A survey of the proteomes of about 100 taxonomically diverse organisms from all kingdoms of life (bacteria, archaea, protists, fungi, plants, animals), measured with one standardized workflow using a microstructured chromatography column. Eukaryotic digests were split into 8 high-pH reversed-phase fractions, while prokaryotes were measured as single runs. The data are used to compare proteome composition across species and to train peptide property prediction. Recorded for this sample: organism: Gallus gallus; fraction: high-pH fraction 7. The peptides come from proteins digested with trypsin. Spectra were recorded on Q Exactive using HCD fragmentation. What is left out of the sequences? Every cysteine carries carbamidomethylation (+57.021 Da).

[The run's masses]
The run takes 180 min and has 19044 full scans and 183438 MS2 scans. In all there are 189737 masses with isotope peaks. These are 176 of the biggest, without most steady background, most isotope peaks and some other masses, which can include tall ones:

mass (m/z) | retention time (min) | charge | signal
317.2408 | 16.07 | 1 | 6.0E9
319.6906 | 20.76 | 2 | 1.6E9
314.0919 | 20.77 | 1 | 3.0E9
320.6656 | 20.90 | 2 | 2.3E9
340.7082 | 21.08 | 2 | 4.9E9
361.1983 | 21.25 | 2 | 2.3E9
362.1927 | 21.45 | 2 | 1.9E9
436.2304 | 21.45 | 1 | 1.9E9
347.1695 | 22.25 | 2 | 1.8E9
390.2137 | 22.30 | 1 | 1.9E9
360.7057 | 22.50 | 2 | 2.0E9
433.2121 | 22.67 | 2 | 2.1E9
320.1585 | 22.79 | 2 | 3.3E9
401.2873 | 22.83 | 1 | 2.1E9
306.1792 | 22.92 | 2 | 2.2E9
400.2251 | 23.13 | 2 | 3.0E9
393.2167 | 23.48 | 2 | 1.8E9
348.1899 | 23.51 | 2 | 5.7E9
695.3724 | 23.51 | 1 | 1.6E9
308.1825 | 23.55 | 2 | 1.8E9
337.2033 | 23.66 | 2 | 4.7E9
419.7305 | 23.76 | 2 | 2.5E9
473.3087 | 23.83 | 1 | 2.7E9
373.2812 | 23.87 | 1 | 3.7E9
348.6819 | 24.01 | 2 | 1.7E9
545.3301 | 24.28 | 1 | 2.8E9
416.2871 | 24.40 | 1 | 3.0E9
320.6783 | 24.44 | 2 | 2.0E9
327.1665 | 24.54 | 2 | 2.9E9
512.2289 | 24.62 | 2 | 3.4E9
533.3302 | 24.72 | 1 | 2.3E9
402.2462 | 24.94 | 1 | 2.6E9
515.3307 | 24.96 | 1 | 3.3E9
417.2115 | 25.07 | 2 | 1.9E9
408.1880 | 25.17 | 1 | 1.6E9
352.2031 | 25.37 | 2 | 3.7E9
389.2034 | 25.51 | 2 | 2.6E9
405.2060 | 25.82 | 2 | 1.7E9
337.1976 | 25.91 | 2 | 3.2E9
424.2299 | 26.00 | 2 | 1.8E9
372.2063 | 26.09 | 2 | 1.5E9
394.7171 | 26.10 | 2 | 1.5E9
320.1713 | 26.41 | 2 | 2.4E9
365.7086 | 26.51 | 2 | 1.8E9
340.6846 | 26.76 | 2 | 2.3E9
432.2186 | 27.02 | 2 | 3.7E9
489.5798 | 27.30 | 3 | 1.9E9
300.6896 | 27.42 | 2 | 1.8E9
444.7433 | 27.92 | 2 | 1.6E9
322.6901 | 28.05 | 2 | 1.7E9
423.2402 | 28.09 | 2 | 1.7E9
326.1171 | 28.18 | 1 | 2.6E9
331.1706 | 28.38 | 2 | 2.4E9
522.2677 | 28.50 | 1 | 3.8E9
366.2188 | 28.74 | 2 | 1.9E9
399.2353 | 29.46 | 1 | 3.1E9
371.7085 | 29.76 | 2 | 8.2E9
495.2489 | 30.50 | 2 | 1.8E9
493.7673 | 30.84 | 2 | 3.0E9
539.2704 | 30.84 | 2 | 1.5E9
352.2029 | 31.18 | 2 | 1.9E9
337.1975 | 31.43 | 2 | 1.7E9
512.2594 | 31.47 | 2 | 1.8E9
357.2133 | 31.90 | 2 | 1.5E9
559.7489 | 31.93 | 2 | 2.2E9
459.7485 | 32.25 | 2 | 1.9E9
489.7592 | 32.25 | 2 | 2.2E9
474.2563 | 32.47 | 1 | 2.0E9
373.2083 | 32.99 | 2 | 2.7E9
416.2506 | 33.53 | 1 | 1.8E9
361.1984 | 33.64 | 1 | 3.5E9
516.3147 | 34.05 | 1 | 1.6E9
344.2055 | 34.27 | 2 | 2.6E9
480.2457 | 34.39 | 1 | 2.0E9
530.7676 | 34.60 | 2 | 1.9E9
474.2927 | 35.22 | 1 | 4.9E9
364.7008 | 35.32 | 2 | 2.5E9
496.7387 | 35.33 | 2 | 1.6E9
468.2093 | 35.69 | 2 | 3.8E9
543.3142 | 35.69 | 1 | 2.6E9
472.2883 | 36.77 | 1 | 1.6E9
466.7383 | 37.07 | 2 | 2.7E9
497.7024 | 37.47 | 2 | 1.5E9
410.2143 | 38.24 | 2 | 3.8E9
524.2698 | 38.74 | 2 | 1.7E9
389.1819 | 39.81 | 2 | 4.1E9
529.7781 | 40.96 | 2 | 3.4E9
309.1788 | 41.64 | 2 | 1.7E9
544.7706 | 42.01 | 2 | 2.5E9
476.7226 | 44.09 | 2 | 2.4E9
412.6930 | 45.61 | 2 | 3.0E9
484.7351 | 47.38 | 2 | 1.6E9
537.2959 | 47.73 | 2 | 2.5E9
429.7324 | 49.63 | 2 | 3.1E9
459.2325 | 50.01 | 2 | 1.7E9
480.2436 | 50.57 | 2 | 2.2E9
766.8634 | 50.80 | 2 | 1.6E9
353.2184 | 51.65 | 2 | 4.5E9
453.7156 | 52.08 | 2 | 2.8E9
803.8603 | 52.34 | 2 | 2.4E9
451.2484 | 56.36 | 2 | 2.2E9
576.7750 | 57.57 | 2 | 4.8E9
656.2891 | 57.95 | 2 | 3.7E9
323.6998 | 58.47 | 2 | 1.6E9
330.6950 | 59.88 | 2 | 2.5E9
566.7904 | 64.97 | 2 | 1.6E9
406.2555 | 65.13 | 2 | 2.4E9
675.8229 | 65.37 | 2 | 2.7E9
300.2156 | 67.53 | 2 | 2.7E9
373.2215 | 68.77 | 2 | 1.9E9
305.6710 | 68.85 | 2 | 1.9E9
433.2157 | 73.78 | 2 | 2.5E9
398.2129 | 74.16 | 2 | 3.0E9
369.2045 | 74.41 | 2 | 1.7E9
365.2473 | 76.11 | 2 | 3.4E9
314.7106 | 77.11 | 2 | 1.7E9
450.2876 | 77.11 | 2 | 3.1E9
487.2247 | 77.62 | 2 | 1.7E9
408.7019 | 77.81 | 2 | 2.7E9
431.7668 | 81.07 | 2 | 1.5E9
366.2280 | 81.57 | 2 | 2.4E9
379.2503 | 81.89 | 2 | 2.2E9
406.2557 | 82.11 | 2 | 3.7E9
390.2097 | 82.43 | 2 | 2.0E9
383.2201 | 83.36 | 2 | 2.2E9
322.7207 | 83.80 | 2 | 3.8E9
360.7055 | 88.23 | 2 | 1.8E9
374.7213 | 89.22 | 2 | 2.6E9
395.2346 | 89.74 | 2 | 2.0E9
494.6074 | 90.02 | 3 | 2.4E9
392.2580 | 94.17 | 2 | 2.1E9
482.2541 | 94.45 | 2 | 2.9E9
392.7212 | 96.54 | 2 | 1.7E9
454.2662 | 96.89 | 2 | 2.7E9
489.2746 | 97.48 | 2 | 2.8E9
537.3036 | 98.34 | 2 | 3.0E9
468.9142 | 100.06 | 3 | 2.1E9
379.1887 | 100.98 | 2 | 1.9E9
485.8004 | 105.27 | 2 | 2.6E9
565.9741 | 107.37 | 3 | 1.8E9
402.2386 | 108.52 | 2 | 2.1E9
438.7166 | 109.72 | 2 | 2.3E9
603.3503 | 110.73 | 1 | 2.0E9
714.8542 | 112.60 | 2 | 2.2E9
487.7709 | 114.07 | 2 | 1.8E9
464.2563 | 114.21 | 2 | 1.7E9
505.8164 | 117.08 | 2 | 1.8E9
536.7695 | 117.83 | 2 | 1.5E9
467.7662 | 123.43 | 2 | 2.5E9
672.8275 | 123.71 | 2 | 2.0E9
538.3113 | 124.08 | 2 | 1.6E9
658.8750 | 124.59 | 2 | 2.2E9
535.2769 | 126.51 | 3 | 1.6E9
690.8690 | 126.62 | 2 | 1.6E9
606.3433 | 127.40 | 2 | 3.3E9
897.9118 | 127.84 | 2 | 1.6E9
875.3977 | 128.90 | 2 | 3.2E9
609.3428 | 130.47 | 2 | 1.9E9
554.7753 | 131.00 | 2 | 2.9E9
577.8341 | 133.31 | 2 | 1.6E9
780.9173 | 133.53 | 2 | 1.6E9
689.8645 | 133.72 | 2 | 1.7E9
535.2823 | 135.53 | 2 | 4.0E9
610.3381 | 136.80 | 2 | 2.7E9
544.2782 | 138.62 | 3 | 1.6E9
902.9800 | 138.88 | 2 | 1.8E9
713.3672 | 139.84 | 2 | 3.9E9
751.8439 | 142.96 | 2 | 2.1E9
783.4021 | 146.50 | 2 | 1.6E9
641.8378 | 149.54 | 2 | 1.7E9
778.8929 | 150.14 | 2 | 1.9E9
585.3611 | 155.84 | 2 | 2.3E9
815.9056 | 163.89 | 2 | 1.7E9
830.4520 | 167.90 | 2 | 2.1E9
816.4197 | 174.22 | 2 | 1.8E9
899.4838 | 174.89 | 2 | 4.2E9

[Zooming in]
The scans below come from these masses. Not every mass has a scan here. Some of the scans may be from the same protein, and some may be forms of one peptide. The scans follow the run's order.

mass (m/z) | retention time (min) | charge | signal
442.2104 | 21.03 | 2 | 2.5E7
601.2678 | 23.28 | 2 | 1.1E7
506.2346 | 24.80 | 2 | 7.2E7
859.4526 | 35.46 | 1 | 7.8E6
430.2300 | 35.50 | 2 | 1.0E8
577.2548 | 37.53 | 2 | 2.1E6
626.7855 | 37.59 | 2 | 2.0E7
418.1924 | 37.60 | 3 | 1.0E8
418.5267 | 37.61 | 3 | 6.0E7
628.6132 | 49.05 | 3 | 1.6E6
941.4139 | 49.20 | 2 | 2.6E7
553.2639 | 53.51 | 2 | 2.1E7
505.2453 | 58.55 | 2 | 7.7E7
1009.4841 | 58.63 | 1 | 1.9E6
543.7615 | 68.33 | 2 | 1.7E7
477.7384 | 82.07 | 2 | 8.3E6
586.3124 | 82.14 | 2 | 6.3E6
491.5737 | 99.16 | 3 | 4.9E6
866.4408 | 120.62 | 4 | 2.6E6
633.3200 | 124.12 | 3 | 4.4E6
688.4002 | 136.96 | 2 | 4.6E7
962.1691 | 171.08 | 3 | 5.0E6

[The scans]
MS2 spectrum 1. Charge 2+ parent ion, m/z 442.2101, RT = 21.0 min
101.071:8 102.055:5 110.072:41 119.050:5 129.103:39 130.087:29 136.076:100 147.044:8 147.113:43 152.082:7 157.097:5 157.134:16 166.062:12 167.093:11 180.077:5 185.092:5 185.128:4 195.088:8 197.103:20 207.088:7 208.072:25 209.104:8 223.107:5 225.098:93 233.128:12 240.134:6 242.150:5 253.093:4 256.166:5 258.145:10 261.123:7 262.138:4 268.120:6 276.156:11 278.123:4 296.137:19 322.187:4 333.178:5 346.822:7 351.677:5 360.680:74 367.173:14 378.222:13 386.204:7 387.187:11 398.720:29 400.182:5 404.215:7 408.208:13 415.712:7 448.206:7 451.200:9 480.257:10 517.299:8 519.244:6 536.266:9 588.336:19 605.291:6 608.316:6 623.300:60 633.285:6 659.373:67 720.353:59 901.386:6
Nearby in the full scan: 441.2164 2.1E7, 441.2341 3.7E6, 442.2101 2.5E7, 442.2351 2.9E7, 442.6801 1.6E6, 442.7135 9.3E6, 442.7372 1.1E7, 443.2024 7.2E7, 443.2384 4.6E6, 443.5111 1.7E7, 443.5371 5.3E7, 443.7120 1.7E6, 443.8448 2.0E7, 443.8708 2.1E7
Identified fragments:
mz,ion
147.113,y1 +K
408.208,y4 +SSS
536.266,y5 +Q
623.300,y6 +S
720.353,y7 +P
360.680,y7^2
261.123,b2 +YP
129.103,y1-H2O
130.087,y1-NH3
519.244,y5-NH3
605.291,y6-H2O
351.677,y7-H2O^2
233.128,a2
400.182,internal PSQS
101.071,imm Q
136.076,imm Y
Sequence: YPSQSSSK (90%)
Source protein: La ribonucleoprotein 1, translational regulator (LARP1, A0A8V0Z015)

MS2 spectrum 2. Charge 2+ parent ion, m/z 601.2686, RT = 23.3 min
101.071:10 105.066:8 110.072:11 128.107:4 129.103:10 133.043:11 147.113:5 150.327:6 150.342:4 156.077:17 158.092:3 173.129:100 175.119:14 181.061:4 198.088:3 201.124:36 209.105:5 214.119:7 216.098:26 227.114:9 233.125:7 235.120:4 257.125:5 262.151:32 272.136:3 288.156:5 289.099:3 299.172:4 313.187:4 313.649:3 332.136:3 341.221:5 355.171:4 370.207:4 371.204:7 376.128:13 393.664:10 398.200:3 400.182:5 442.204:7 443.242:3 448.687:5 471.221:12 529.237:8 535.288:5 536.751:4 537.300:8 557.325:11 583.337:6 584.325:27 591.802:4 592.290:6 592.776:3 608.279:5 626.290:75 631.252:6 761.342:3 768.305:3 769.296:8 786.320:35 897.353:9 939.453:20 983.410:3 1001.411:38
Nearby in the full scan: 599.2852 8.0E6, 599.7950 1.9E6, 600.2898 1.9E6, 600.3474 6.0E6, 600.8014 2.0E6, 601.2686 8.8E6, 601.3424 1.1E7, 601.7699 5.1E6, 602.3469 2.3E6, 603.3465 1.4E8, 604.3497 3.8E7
Identified fragments:
mz,ion
156.077,y1 +H
227.114,y2 +A
355.171,y3 +Q
442.204,y4 +S
529.237,y5 +S
626.290,y6 +P
313.649,y6^2
786.320,y7 +C
393.664,y7^2
1001.411,y9 +SQ
201.124,b2 +TV
288.156,b3 +S
209.105,y2-H2O
608.279,y6-H2O
768.305,y7-H2O
769.296,y7-NH3
897.353,y8-NH3
448.687,y8-H2O^2
983.410,y9-H2O
398.200,b4-H2O
173.129,a2
198.088,internal SQ-H2O
216.098,internal SQ
289.099,internal QC
376.128,internal SQC
400.182,internal PSSQ
471.221,internal PSSQA
101.071,imm Q
110.072,imm H
133.043,imm C(cam)
Sequence: TVSQCPSSQAH (99%)
Source protein: La ribonucleoprotein 1, translational regulator (LARP1, A0A8V0Z015)

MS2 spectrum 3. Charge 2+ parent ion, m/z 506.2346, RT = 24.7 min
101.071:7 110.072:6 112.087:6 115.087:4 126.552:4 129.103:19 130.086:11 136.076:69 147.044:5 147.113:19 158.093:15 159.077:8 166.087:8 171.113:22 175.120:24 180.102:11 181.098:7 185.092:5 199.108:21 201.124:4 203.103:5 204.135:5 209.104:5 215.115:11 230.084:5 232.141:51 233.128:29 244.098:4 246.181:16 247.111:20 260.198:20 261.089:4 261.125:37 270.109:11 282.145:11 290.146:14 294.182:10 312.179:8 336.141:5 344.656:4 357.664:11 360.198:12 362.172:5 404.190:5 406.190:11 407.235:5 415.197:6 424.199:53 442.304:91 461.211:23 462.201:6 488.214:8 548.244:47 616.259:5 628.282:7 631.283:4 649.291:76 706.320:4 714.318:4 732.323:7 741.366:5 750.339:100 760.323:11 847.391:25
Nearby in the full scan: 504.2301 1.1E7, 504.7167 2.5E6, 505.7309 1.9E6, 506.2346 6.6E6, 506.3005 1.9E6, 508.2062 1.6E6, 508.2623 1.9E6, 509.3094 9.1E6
Identified fragments:
mz,ion
175.120,y1 +R
232.141,y2 +G
404.190,y4 +GD
461.211,y5 +G
548.244,y6 +S
649.291,y7 +T
750.339,y8 +T
847.391,y9 +P
424.199,y9^2
261.125,b2 +YP
362.172,b3 +T
158.093,y1-NH3
215.115,y2-NH3
631.283,y7-H2O
732.323,y8-H2O
415.197,y9-H2O^2
233.128,a2
171.113,internal PT-CO
181.098,internal PT-H2O
185.092,internal TT-H2O
199.108,internal PT
203.103,internal TT
112.087,imm R-NH3
136.076,imm Y
Sequence: YPTTSGGDGR with an M+1 precursor (99%)
Source protein: La ribonucleoprotein 1, translational regulator (LARP1, A0A8V0Z015)

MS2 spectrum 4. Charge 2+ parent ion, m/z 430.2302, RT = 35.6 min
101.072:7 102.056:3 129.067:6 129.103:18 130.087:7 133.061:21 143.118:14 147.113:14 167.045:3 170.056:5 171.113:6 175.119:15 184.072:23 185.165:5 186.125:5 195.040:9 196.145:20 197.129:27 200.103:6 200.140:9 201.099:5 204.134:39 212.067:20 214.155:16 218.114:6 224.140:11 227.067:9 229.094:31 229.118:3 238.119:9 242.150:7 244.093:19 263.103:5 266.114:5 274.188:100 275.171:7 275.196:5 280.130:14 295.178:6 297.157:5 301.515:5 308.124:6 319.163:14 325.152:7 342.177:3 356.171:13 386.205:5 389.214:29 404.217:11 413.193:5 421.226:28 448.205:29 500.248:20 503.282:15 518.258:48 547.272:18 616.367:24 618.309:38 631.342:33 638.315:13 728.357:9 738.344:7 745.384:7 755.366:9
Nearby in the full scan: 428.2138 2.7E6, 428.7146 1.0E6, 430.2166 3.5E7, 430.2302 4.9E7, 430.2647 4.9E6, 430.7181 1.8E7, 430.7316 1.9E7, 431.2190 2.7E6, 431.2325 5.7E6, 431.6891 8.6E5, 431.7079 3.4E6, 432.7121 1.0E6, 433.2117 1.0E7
Identified fragments:
mz,ion
147.113,y1 +K
204.134,y2 +G
319.163,y3 +D
448.205,y4 +E
547.272,y5 +V
618.309,y6 +A
242.150,b2 +QL
129.103,y1-H2O
130.087,y1-NH3
186.125,y2-H2O
224.140,b2-H2O
295.178,b3-H2O
638.315,b6-H2O
101.072,a1
214.155,a2
421.226,precursor-H2O^2
102.056,imm E
Sequence: QLAVEDGK (98%)
Source protein: La ribonucleoprotein 1, translational regulator (LARP1, A0A8V0Z015)

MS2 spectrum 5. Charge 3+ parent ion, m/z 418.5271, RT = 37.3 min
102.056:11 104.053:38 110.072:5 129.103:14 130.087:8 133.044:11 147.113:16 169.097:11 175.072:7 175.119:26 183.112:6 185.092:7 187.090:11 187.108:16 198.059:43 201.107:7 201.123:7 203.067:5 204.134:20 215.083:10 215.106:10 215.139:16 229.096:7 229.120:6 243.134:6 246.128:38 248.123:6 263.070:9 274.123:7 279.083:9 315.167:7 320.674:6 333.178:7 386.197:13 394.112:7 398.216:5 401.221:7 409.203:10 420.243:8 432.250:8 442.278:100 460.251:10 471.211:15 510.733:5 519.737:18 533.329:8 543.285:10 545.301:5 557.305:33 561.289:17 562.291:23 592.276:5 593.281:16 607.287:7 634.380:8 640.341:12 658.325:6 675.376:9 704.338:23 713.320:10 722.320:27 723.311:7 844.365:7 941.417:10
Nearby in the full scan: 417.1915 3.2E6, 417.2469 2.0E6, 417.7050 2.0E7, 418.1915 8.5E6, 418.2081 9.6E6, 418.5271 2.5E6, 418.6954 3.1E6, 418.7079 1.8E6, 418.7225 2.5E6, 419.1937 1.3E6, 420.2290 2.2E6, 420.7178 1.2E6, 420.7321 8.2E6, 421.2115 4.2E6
Identified fragments:
mz,ion
147.113,y1 +K
398.216,y4 +GGH
713.320,y7 +GEE
844.365,y8 +M
941.417,y9 +P
471.211,y9^2
519.737,y10^2 +P
215.106,b2 +VD
409.203,b4 +PP
129.103,y1-H2O
130.087,y1-NH3
510.733,y10-H2O^2
187.108,a2
102.056,imm E
104.053,imm M
110.072,imm H
Sequence: VDPPMGEEGGHK with an M+1 precursor (98%)
Source protein: La ribonucleoprotein 1, translational regulator (LARP1, A0A8V0Z015)

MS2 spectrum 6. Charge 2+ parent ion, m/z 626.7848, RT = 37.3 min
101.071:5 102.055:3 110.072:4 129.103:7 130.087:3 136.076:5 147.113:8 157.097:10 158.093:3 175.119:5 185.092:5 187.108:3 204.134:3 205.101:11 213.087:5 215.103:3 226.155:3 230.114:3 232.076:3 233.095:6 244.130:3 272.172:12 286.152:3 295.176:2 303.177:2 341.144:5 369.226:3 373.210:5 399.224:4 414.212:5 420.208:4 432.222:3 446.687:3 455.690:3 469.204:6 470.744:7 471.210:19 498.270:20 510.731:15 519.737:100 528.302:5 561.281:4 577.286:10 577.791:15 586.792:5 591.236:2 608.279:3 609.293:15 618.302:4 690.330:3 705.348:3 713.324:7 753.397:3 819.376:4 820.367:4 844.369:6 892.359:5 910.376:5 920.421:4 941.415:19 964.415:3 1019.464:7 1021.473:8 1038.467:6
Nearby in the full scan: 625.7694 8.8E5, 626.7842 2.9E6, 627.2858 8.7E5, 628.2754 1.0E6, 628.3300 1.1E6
Identified fragments:
mz,ion
147.113,y1 +K
713.324,y7
844.369,y8 +M
941.415,y9 +P
471.210,y9^2
1038.467,y10 +P
519.737,y10^2
215.103,b2 +VD
129.103,y1-H2O
130.087,y1-NH3
510.731,y10-H2O^2
187.108,a2
185.092,internal DP-CO
213.087,internal DP
102.055,imm E
110.072,imm H
Sequence: VDPPMGEEGGHK (90%)
Source protein: La ribonucleoprotein 1, translational regulator (LARP1, A0A8V0Z015)

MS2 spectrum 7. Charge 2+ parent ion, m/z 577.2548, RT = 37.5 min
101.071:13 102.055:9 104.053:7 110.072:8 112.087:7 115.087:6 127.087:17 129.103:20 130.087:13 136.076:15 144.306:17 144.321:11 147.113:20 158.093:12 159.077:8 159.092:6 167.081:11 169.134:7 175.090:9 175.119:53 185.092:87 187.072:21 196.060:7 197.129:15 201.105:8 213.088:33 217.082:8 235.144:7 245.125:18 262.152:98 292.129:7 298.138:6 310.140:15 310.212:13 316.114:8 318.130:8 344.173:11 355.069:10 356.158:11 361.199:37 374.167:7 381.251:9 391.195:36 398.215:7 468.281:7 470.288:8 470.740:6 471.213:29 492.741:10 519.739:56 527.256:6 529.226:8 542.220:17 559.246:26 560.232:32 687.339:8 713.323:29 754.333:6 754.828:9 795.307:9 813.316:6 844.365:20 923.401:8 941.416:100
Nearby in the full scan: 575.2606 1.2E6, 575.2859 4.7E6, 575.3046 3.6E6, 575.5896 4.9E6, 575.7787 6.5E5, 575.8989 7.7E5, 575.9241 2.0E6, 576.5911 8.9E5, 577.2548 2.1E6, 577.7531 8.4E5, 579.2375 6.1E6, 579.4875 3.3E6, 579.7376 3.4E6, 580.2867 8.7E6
Compared with scan 6, this peptide measures about 99.06 Da lighter. Recurring here: scan 6's y1, y7, y8, y9, y9^2 and y10^2.
Identified fragments:
mz,ion
147.113,y1 +K
398.215,y4 +GGH
527.256,y5 +E
713.323,y7 +GE
844.365,y8 +M
941.416,y9 +P
471.213,y9^2
519.739,y10^2 +P
213.088,b2 +DP
310.140,b3 +P
813.316,b8
129.103,y1-H2O
130.087,y1-NH3
923.401,y9-H2O
292.129,b3-H2O
795.307,b8-H2O
185.092,a2
316.114,internal GEE
102.055,imm E
104.053,imm M
110.072,imm H
Sequence: DPPMGEEGGHK (90%)
Source protein: La ribonucleoprotein 1, translational regulator (LARP1, A0A8V0Z015)

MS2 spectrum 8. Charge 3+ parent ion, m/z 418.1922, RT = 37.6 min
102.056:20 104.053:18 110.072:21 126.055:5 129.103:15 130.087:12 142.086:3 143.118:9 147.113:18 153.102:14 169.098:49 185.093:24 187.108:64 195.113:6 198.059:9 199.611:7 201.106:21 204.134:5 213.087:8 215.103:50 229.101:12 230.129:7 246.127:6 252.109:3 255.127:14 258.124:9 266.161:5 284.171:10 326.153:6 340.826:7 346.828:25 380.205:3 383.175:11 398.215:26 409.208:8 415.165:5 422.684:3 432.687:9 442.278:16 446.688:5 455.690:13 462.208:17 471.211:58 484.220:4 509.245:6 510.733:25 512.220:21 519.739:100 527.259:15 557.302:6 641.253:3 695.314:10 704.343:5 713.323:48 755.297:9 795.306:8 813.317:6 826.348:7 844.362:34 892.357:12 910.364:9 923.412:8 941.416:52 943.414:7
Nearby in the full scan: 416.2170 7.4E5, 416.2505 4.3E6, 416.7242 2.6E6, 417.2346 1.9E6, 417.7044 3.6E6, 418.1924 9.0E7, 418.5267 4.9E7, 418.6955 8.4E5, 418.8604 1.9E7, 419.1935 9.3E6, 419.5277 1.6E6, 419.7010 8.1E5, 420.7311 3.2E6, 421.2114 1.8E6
The same neutral mass as scan 6, at another charge and at about the same time. The peaks in common include scan 6's b2, y1, y7, y8, y9, y9^2 and y10^2.
Identified fragments:
mz,ion
147.113,y1 +K
284.171,y2 +H
398.215,y4 +GG
199.611,y4^2
527.259,y5 +E
713.323,y7 +GE
844.362,y8 +M
422.684,y8^2
941.416,y9 +P
471.211,y9^2
519.739,y10^2 +P
346.828,y10^3
215.103,b2 +VD
409.208,b4 +PP
129.103,y1-H2O
130.087,y1-NH3
266.161,y2-H2O
380.205,y4-H2O
509.245,y5-H2O
255.127,y5-H2O^2
695.314,y7-H2O
826.348,y8-H2O
923.412,y9-H2O
462.208,y9-H2O^2
510.733,y10-H2O^2
187.108,a2
185.093,internal DP-CO
195.113,internal PP
201.106,internal PM-CO
213.087,internal DP
229.101,internal PM
252.109,internal GGH
326.153,internal PPM
383.175,internal PPMG
415.165,internal PMGE
512.220,internal PPMGE
102.056,imm E
104.053,imm M
110.072,imm H
Sequence: VDPPMGEEGGHK (99%)
Source protein: La ribonucleoprotein 1, translational regulator (LARP1, A0A8V0Z015)

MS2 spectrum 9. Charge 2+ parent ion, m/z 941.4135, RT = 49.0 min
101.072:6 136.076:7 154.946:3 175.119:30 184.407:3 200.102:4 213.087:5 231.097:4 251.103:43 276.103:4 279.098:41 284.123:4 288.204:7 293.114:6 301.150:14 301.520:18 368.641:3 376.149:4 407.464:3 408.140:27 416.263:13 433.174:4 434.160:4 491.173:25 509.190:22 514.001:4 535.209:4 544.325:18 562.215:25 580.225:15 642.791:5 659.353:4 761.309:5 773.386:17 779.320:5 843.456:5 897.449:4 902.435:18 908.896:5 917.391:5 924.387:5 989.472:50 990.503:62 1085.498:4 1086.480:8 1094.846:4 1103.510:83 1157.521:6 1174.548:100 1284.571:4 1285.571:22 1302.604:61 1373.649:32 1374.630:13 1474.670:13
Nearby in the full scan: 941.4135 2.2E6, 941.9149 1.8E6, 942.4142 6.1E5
Identified fragments:
mz,ion
175.119,y1 +R
288.204,y2 +I
416.263,y3 +Q
544.325,y4 +Q
659.353,y5 +D
773.386,y6 +N
902.435,y7 +E
989.472,y8 +S
1103.510,y9 +N
1174.548,y10 +A
1302.604,y11 +Q
1373.649,y12 +A
1474.670,y13 +T
279.098,b2 +DY
408.140,b3 +E
509.190,b4 +T
580.225,b5 +A
779.320,b7 +QA
1085.498,y9-H2O
1086.480,y9-NH3
1157.521,y10-NH3
1285.571,y11-NH3
642.791,y11-H2O^2
491.173,b4-H2O
562.215,b5-H2O
761.309,b7-H2O
251.103,a2
200.102,internal AQ
213.087,internal ET-H2O
231.097,internal ET
293.114,internal YE
301.150,internal TAQ
101.072,imm Q
136.076,imm Y
Sequence: DYETAQANSENDQQIR (99%)
Source protein: DnaJ homolog subfamily C member 3 (DNAJC3, Q5ZI13)

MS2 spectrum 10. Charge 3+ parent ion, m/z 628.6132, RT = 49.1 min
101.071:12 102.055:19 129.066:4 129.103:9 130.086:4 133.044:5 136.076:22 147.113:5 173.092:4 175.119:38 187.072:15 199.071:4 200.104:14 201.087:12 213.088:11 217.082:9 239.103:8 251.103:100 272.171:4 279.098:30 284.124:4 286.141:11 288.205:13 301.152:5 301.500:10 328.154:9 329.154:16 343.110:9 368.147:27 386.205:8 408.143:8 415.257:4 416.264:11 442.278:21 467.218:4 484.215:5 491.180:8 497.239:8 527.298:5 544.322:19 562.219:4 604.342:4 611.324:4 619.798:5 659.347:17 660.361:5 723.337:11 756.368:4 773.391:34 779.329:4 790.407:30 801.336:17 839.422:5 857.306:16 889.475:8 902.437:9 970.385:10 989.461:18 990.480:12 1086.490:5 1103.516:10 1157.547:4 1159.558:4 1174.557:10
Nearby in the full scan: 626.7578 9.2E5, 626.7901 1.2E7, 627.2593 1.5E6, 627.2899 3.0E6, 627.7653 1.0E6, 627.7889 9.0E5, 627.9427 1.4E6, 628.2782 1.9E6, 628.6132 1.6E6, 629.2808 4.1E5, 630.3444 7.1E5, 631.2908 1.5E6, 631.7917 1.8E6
Identified fragments:
mz,ion
175.119,y1 +R
288.205,y2 +I
416.264,y3 +Q
544.322,y4 +Q
659.347,y5 +D
773.391,y6 +N
902.437,y7 +E
989.461,y8 +S
1103.516,y9 +N
1174.557,y10 +A
279.098,b2 +DY
408.143,b3 +E
779.329,b7
527.298,y4-NH3
756.368,y6-NH3
1086.490,y9-NH3
1157.547,y10-NH3
491.180,b4-H2O
562.219,b5-H2O
251.103,a2
173.092,internal TA
199.071,internal SE-H2O
200.104,internal AQ
217.082,internal SE
301.152,internal TAQ
101.071,imm Q
102.055,imm E
136.076,imm Y
Sequence: DYETAQANSENDQQIR with an M+2 precursor (99%)
Source protein: DnaJ homolog subfamily C member 3 (DNAJC3, Q5ZI13)

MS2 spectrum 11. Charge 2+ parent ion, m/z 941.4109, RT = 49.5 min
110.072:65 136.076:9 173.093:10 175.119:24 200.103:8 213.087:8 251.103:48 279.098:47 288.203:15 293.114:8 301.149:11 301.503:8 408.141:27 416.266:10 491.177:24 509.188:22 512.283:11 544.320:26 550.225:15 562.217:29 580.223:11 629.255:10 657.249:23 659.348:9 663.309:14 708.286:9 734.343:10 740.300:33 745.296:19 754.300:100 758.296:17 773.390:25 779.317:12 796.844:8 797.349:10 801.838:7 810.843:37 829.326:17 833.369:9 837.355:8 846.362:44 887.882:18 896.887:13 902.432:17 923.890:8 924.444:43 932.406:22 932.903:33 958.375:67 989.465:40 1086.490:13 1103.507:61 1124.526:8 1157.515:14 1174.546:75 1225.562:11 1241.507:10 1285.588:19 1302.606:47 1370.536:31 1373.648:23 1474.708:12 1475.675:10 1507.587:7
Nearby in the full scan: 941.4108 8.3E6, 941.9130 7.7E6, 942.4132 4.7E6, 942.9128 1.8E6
Same precursor as scan 9. Shared peaks include that scan's y5, y6, y7, y8, y9, y10, y11 and y12.
Identified fragments:
mz,ion
175.119,y1 +R
288.203,y2 +I
416.266,y3 +Q
544.320,y4 +Q
659.348,y5 +D
773.390,y6 +N
902.432,y7 +E
989.465,y8 +S
1103.507,y9 +N
1174.546,y10 +A
1302.606,y11 +Q
1373.648,y12 +A
279.098,b2 +DY
408.141,b3 +E
509.188,b4 +T
580.223,b5 +A
708.286,b6 +Q
779.317,b7 +A
1086.490,y9-NH3
1157.515,y10-NH3
1285.588,y11-NH3
491.177,b4-H2O
562.217,b5-H2O
251.103,a2
932.406,precursor-H2O^2
932.903,precursor-NH3^2
173.093,internal TA
200.103,internal AQ
293.114,internal YE
301.149,internal TAQ
136.076,imm Y
Sequence: DYETAQANSENDQQIR (99%)
Source protein: DnaJ homolog subfamily C member 3 (DNAJC3, Q5ZI13)

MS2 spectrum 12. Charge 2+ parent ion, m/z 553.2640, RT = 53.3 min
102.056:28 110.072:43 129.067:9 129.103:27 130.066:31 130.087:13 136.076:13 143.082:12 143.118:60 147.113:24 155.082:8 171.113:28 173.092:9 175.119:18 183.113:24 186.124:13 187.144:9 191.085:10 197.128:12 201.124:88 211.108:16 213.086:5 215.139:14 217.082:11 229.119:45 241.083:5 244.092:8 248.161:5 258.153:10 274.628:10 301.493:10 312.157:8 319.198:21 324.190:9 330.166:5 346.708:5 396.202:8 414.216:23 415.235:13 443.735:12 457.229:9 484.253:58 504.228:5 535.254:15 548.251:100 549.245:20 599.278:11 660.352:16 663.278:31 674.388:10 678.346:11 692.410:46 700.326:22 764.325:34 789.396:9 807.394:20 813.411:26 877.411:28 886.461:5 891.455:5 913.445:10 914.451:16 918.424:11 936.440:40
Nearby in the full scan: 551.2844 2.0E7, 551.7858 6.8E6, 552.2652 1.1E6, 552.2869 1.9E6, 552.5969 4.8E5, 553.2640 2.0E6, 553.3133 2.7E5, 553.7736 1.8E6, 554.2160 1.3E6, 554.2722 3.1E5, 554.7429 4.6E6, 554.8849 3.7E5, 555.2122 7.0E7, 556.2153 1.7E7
Identified fragments:
mz,ion
175.119,y1 +R
548.251,y4 +PEM[Oxidation]
274.628,y4^2
663.278,y5 +D
764.325,y6 +T
877.411,y7 +L
229.119,b2 +EV
484.253,y4-CH4SO
599.278,y5-CH4SO
700.326,y6-CH4SO
813.411,y7-CH4SO
211.108,b2-H2O
324.190,b3-H2O
102.056,a1
201.124,a2
312.157,internal LTD-H2O
330.166,internal LTD
Sequence: EVLTDPEM[Oxidation]R (99%)
Source protein: DnaJ homolog subfamily C member 3 (DNAJC3, Q5ZI13)

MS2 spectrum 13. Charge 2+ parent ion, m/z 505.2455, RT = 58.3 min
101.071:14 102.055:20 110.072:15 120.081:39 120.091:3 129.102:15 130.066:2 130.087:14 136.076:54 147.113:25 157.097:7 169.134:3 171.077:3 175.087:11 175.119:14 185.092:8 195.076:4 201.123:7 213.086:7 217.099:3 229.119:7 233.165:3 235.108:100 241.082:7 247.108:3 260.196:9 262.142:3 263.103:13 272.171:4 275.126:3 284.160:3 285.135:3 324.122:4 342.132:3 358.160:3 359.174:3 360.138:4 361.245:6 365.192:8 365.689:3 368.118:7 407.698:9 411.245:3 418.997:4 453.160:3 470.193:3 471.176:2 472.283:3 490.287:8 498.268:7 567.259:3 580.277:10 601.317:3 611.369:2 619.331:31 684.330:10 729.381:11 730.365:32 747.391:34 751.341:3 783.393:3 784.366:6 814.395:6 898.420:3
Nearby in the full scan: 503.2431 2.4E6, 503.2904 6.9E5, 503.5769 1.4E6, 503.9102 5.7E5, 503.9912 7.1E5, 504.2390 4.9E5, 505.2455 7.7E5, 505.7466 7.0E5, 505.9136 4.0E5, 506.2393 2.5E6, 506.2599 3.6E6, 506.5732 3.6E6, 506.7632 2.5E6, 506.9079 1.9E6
Identified fragments:
mz,ion
147.113,y1 +K
260.196,y2 +I
361.245,y3 +T
490.287,y4 +E
619.331,y5 +E
747.391,y6 +Q
263.103,b2 +DF
129.102,y1-H2O
130.087,y1-NH3
601.317,y5-H2O
729.381,y6-H2O
730.365,y6-NH3
365.192,y6-H2O^2
365.689,y6-NH3^2
235.108,a2
342.132,internal EET-H2O
360.138,internal EET
101.071,imm Q
102.055,imm E
120.081,imm F
Sequence: DFQEETIK (99%)
Source protein: La ribonucleoprotein 1, translational regulator (LARP1, A0A8V0Z015)

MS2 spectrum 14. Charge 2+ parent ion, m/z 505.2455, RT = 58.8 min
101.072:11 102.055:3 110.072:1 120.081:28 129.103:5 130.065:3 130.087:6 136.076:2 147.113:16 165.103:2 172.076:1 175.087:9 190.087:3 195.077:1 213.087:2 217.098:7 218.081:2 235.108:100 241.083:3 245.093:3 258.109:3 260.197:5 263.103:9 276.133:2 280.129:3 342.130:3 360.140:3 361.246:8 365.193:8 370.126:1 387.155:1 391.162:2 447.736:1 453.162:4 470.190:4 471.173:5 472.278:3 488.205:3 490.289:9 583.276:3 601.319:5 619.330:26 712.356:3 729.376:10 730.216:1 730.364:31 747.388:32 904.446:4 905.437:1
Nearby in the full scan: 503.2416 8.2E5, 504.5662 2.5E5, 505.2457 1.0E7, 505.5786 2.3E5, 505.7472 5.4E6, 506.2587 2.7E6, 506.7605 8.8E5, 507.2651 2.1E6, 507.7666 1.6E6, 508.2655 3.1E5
The same precursor as scan 13. The peaks in common include that scan's b2, y1, y2, y3, y4, y5 and y6.
Identified fragments:
mz,ion
147.113,y1 +K
260.197,y2 +I
361.246,y3 +T
490.289,y4 +E
619.330,y5 +E
747.388,y6 +Q
447.736,y7^2 +F
263.103,b2 +DF
391.162,b3 +Q
129.103,y1-H2O
130.087,y1-NH3
472.278,y4-H2O
601.319,y5-H2O
729.376,y6-H2O
730.364,y6-NH3
365.193,y6-H2O^2
245.093,b2-H2O
235.108,a2
258.109,internal QE
276.133,internal FQ
342.130,internal EET-H2O
360.140,internal EET
101.072,imm Q
102.055,imm E
120.081,imm F
Sequence: DFQEETIK (99%)
Source protein: La ribonucleoprotein 1, translational regulator (LARP1, A0A8V0Z015)

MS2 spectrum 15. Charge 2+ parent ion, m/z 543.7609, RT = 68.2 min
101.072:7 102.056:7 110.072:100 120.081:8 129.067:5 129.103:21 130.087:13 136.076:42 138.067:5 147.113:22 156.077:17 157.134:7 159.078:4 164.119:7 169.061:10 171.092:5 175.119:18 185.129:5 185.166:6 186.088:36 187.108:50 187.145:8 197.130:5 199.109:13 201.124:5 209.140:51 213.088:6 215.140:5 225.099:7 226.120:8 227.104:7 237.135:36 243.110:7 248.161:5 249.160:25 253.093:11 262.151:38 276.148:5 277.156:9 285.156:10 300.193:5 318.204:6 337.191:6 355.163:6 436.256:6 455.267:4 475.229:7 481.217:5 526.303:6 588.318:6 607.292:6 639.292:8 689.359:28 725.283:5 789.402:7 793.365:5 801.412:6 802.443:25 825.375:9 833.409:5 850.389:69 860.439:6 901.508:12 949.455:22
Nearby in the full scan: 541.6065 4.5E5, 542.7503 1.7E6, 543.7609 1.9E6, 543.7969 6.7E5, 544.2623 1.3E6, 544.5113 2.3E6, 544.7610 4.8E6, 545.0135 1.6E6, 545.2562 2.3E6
Identified fragments:
mz,ion
175.119,y1 +R
262.151,y2 +S
607.292,y5 +VMD
793.365,y6 +W
850.389,y7 +G
949.455,y8 +V
475.229,y8^2
237.135,b2 +HV
825.375,b7
276.148,b3-H2O
209.140,a2
110.072,imm H
Sequence: HVGWVMDSR (99%)
Source protein: La ribonucleoprotein 1, translational regulator (LARP1, A0A8V0Z015) (or a close relative)

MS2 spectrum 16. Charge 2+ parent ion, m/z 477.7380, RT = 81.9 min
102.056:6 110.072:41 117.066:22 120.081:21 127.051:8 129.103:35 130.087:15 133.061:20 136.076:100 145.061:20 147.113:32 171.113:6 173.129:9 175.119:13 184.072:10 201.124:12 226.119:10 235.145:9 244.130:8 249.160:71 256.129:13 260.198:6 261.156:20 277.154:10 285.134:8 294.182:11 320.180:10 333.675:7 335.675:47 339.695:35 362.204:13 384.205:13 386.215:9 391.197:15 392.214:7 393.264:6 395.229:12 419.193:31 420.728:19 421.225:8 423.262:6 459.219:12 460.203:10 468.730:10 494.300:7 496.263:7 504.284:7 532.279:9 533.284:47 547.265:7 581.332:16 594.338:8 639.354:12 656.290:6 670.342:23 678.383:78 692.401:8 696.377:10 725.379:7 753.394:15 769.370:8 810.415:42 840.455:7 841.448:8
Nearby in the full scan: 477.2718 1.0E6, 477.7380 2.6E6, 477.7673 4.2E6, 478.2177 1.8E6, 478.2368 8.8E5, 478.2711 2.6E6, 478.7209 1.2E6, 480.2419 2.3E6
Identified fragments:
mz,ion
147.113,y1 +K
294.182,y2 +F
395.229,y3 +T
639.354,y5 +PF
320.180,y5^2
696.377,y6 +G
753.394,y7 +G
810.415,y8 +G
145.061,b2 +GS
129.103,y1-H2O
130.087,y1-NH3
277.154,y2-NH3
127.051,b2-H2O
184.072,b3-H2O
117.066,a2
468.730,precursor-H2O^2
120.081,imm F
Sequence: GSGGGPFTFK (99%)
Source protein: DnaJ homolog subfamily C member 3 (DNAJC3, Q5ZI13)

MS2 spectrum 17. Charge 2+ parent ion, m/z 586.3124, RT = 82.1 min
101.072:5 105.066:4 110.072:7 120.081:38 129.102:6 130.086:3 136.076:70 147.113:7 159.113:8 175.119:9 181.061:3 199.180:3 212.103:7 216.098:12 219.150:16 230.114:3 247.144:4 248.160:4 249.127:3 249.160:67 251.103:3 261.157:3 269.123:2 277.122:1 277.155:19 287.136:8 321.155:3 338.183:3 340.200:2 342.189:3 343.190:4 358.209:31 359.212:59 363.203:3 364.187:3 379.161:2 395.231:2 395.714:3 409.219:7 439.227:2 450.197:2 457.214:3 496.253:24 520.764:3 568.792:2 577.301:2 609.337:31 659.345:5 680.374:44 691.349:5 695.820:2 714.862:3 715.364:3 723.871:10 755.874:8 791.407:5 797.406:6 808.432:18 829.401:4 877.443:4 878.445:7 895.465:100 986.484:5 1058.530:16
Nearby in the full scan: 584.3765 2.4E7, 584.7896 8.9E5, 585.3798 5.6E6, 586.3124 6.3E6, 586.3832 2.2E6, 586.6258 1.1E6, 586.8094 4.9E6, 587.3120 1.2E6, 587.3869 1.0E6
Identified fragments:
mz,ion
175.119,y1 +R
338.183,y2 +Y
409.219,y3 +A
496.253,y4 +S
609.337,y5 +L
680.374,y6 +A
808.432,y7 +Q
895.465,y8 +S
1058.530,y9 +Y
277.155,b2 +LY
364.187,b3 +S
321.155,y2-NH3
791.407,y7-NH3
395.714,y7-H2O^2
878.445,y8-NH3
439.227,y8-H2O^2
520.764,y9-H2O^2
659.345,b6-NH3
249.160,a2
577.301,precursor-H2O^2
216.098,internal SQ
251.103,internal YS
269.123,internal SQA-H2O
287.136,internal SQA
379.161,internal YSQ
450.197,internal YSQA
101.072,imm Q
136.076,imm Y
Sequence: LYSQALSAYR (90%)
Source protein: DnaJ homolog subfamily C member 3 (DNAJC3, Q5ZI13)

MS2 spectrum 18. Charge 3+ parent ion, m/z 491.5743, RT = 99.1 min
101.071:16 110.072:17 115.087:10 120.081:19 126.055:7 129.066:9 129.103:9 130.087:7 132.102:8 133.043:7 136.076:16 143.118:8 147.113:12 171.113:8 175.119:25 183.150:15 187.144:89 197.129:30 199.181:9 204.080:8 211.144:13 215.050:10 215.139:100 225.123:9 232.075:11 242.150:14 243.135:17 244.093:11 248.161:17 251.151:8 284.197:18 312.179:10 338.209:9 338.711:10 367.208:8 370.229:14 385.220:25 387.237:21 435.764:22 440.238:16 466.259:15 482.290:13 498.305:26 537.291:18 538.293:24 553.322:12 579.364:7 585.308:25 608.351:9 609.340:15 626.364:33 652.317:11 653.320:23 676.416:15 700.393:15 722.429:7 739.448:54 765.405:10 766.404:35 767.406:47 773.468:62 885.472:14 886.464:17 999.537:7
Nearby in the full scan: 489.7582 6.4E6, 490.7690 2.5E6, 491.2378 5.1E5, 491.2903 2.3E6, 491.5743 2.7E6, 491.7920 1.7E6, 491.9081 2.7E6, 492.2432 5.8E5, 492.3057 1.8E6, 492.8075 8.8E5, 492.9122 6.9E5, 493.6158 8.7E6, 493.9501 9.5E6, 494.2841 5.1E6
Identified fragments: none made
Sequence: no peptide assigned

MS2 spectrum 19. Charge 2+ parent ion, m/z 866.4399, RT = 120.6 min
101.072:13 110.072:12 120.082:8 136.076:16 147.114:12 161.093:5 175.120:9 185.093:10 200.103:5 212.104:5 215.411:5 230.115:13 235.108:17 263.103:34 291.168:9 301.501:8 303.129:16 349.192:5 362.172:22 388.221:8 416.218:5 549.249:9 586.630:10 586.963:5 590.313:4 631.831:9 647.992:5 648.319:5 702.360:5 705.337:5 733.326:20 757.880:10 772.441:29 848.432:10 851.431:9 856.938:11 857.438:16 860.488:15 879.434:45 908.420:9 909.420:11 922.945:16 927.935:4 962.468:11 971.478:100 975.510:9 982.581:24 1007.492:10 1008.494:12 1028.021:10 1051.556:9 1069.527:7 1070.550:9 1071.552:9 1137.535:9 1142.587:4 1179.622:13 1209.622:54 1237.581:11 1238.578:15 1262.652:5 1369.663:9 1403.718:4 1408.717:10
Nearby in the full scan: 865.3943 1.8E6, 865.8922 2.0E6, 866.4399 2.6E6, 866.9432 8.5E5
Identified fragments: none made
Sequence: no reliable match

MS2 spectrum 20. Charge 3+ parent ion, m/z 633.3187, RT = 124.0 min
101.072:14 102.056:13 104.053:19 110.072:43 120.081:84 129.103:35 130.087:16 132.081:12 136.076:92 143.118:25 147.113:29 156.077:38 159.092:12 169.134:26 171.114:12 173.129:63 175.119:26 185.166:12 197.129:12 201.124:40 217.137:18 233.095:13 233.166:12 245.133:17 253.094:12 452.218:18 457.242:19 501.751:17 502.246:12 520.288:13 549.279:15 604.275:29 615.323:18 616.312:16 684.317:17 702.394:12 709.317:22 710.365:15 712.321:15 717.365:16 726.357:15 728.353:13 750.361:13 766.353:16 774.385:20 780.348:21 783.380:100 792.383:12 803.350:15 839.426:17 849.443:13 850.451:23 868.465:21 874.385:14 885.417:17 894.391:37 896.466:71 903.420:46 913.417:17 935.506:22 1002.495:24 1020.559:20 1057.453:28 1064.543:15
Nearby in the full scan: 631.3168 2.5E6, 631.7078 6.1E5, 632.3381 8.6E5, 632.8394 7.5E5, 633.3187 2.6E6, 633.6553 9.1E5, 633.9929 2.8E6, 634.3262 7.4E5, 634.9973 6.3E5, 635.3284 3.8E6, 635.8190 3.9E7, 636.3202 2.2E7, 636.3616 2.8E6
Identified fragments: none made
Sequence: no confident match

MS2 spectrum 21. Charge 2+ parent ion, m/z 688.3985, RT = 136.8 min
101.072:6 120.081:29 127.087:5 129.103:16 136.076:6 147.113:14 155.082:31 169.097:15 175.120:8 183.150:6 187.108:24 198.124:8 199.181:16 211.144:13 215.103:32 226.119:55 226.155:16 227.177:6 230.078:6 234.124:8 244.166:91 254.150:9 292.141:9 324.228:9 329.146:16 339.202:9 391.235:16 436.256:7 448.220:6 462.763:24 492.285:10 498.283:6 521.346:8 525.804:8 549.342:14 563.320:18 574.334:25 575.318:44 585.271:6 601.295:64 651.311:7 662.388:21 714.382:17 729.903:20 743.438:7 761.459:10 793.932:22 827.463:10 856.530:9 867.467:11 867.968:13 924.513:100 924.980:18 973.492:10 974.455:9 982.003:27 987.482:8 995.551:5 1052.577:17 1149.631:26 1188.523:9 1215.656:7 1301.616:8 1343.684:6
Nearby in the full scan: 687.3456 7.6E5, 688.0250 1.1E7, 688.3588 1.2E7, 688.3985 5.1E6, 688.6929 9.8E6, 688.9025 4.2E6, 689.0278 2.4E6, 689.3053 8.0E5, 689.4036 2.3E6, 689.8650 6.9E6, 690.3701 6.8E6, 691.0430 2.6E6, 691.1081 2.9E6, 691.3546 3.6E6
Identified fragments:
mz,ion
175.120,y1 +R
601.295,y5
714.382,y6 +L
827.463,y7 +L
924.513,y8 +P
462.763,y8^2
995.551,y9 +A
498.283,y9^2
1052.577,y10 +G
1149.631,y11 +P
575.318,y11^2
227.177,b2 +LL
324.228,b3 +P
549.342,b6 +GAP
199.181,a2
521.346,a6
226.119,internal PGA
339.202,internal LPGA
436.256,internal PGAPL
Sequence: LLPGAPLLPAEER (99%)
Source protein: La ribonucleoprotein 1, translational regulator (LARP1, A0A8V0Z015)

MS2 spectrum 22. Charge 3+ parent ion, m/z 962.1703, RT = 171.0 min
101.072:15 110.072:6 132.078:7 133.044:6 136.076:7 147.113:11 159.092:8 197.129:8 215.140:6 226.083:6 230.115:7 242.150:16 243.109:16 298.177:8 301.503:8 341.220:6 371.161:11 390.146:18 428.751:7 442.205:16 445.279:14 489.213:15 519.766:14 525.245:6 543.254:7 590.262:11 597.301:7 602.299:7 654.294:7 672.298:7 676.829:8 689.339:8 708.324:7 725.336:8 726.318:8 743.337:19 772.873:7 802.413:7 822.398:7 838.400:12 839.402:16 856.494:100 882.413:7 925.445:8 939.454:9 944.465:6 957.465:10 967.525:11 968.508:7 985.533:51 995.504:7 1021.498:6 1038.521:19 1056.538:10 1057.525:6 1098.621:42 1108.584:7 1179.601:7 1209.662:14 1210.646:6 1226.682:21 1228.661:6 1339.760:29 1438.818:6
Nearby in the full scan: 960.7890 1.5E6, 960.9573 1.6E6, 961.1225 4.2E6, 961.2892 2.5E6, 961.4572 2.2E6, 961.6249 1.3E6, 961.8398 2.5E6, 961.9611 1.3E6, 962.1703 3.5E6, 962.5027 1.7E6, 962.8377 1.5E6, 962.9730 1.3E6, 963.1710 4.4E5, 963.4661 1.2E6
Identified fragments:
mz,ion
147.113,y1 +K
445.279,y4 +NAL
856.494,y8
428.751,y8^2
985.533,y9 +E
1098.621,y10 +L
1226.682,y11 +Q
1339.760,y12 +L
1438.818,y13 +V
243.109,b2 +NQ
442.205,b4 +QA
543.254,b5 +T
672.298,b6 +E
743.337,b7 +A
957.465,b9 +IT
1056.538,b10 +V
967.525,y9-H2O
968.508,y9-NH3
1209.662,y11-NH3
226.083,b2-NH3
525.245,b5-H2O
654.294,b6-H2O
726.318,b7-NH3
838.400,b8-H2O
839.402,b8-NH3
939.454,b9-H2O
1038.521,b10-H2O
197.129,internal IT-H2O
215.140,internal IT
230.115,internal TQ
242.150,internal LQ
341.220,internal QVL
390.146,internal CTQ
489.213,internal VCTQ
597.301,internal PTNVNA
101.072,imm Q
133.044,imm C(cam)
Sequence: NQQATEAITVCTQVLQLEPTNVNALK with an M+1 precursor (99%)
Source protein: DnaJ homolog subfamily C member 3 (DNAJC3, Q5ZI13)

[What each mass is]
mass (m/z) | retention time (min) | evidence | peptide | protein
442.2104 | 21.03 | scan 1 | YPSQSSSK | LARP1
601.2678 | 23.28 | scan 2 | TVSQCPSSQAH | LARP1
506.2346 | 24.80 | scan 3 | YPTTSGGDGR with an M+1 precursor | LARP1
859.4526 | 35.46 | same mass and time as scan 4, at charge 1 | QLAVEDGK | LARP1
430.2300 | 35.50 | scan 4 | QLAVEDGK | LARP1
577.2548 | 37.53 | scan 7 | DPPMGEEGGHK | LARP1
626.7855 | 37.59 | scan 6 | VDPPMGEEGGHK | LARP1
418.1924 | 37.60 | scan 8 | VDPPMGEEGGHK | LARP1
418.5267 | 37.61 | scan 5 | VDPPMGEEGGHK with an M+1 precursor | LARP1
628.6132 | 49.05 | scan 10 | DYETAQANSENDQQIR with an M+2 precursor | DNAJC3
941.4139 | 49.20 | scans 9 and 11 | DYETAQANSENDQQIR | DNAJC3
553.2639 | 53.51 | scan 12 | EVLTDPEM[Oxidation]R | DNAJC3
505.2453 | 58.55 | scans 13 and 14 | DFQEETIK | LARP1
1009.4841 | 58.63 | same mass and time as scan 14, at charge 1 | DFQEETIK | LARP1
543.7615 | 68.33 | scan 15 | HVGWVMDSR | LARP1 (or a close relative)
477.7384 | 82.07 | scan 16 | GSGGGPFTFK | DNAJC3
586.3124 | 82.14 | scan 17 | LYSQALSAYR | DNAJC3
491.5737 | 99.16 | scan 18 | not assigned | -
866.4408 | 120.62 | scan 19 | not assigned | -
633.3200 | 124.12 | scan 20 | not assigned | -
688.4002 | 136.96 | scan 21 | LLPGAPLLPAEER | LARP1
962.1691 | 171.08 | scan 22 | NQQATEAITVCTQVLQLEPTNVNALK with an M+1 precursor | DNAJC3

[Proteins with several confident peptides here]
- Scans 1, 2, 3, 4, 5, 6, 7, 8, 13, 14, 15 and 21: 9 peptides of La ribonucleoprotein 1, translational regulator (LARP1, A0A8V0Z015). These scans cover residues 8-20, 783-791, 889-896, 925-932, 978-989, 991-1000 and 1003-1021 of its 1049 residues. 1 of the peptides could also come from a close relative.
- Scans 9, 10, 11, 12, 16, 17 and 22: 5 peptides of DnaJ homolog subfamily C member 3 (DNAJC3, Q5ZI13). These scans cover residues 156-165, 318-343, 361-376, 446-454 and 490-499 of its 503 residues.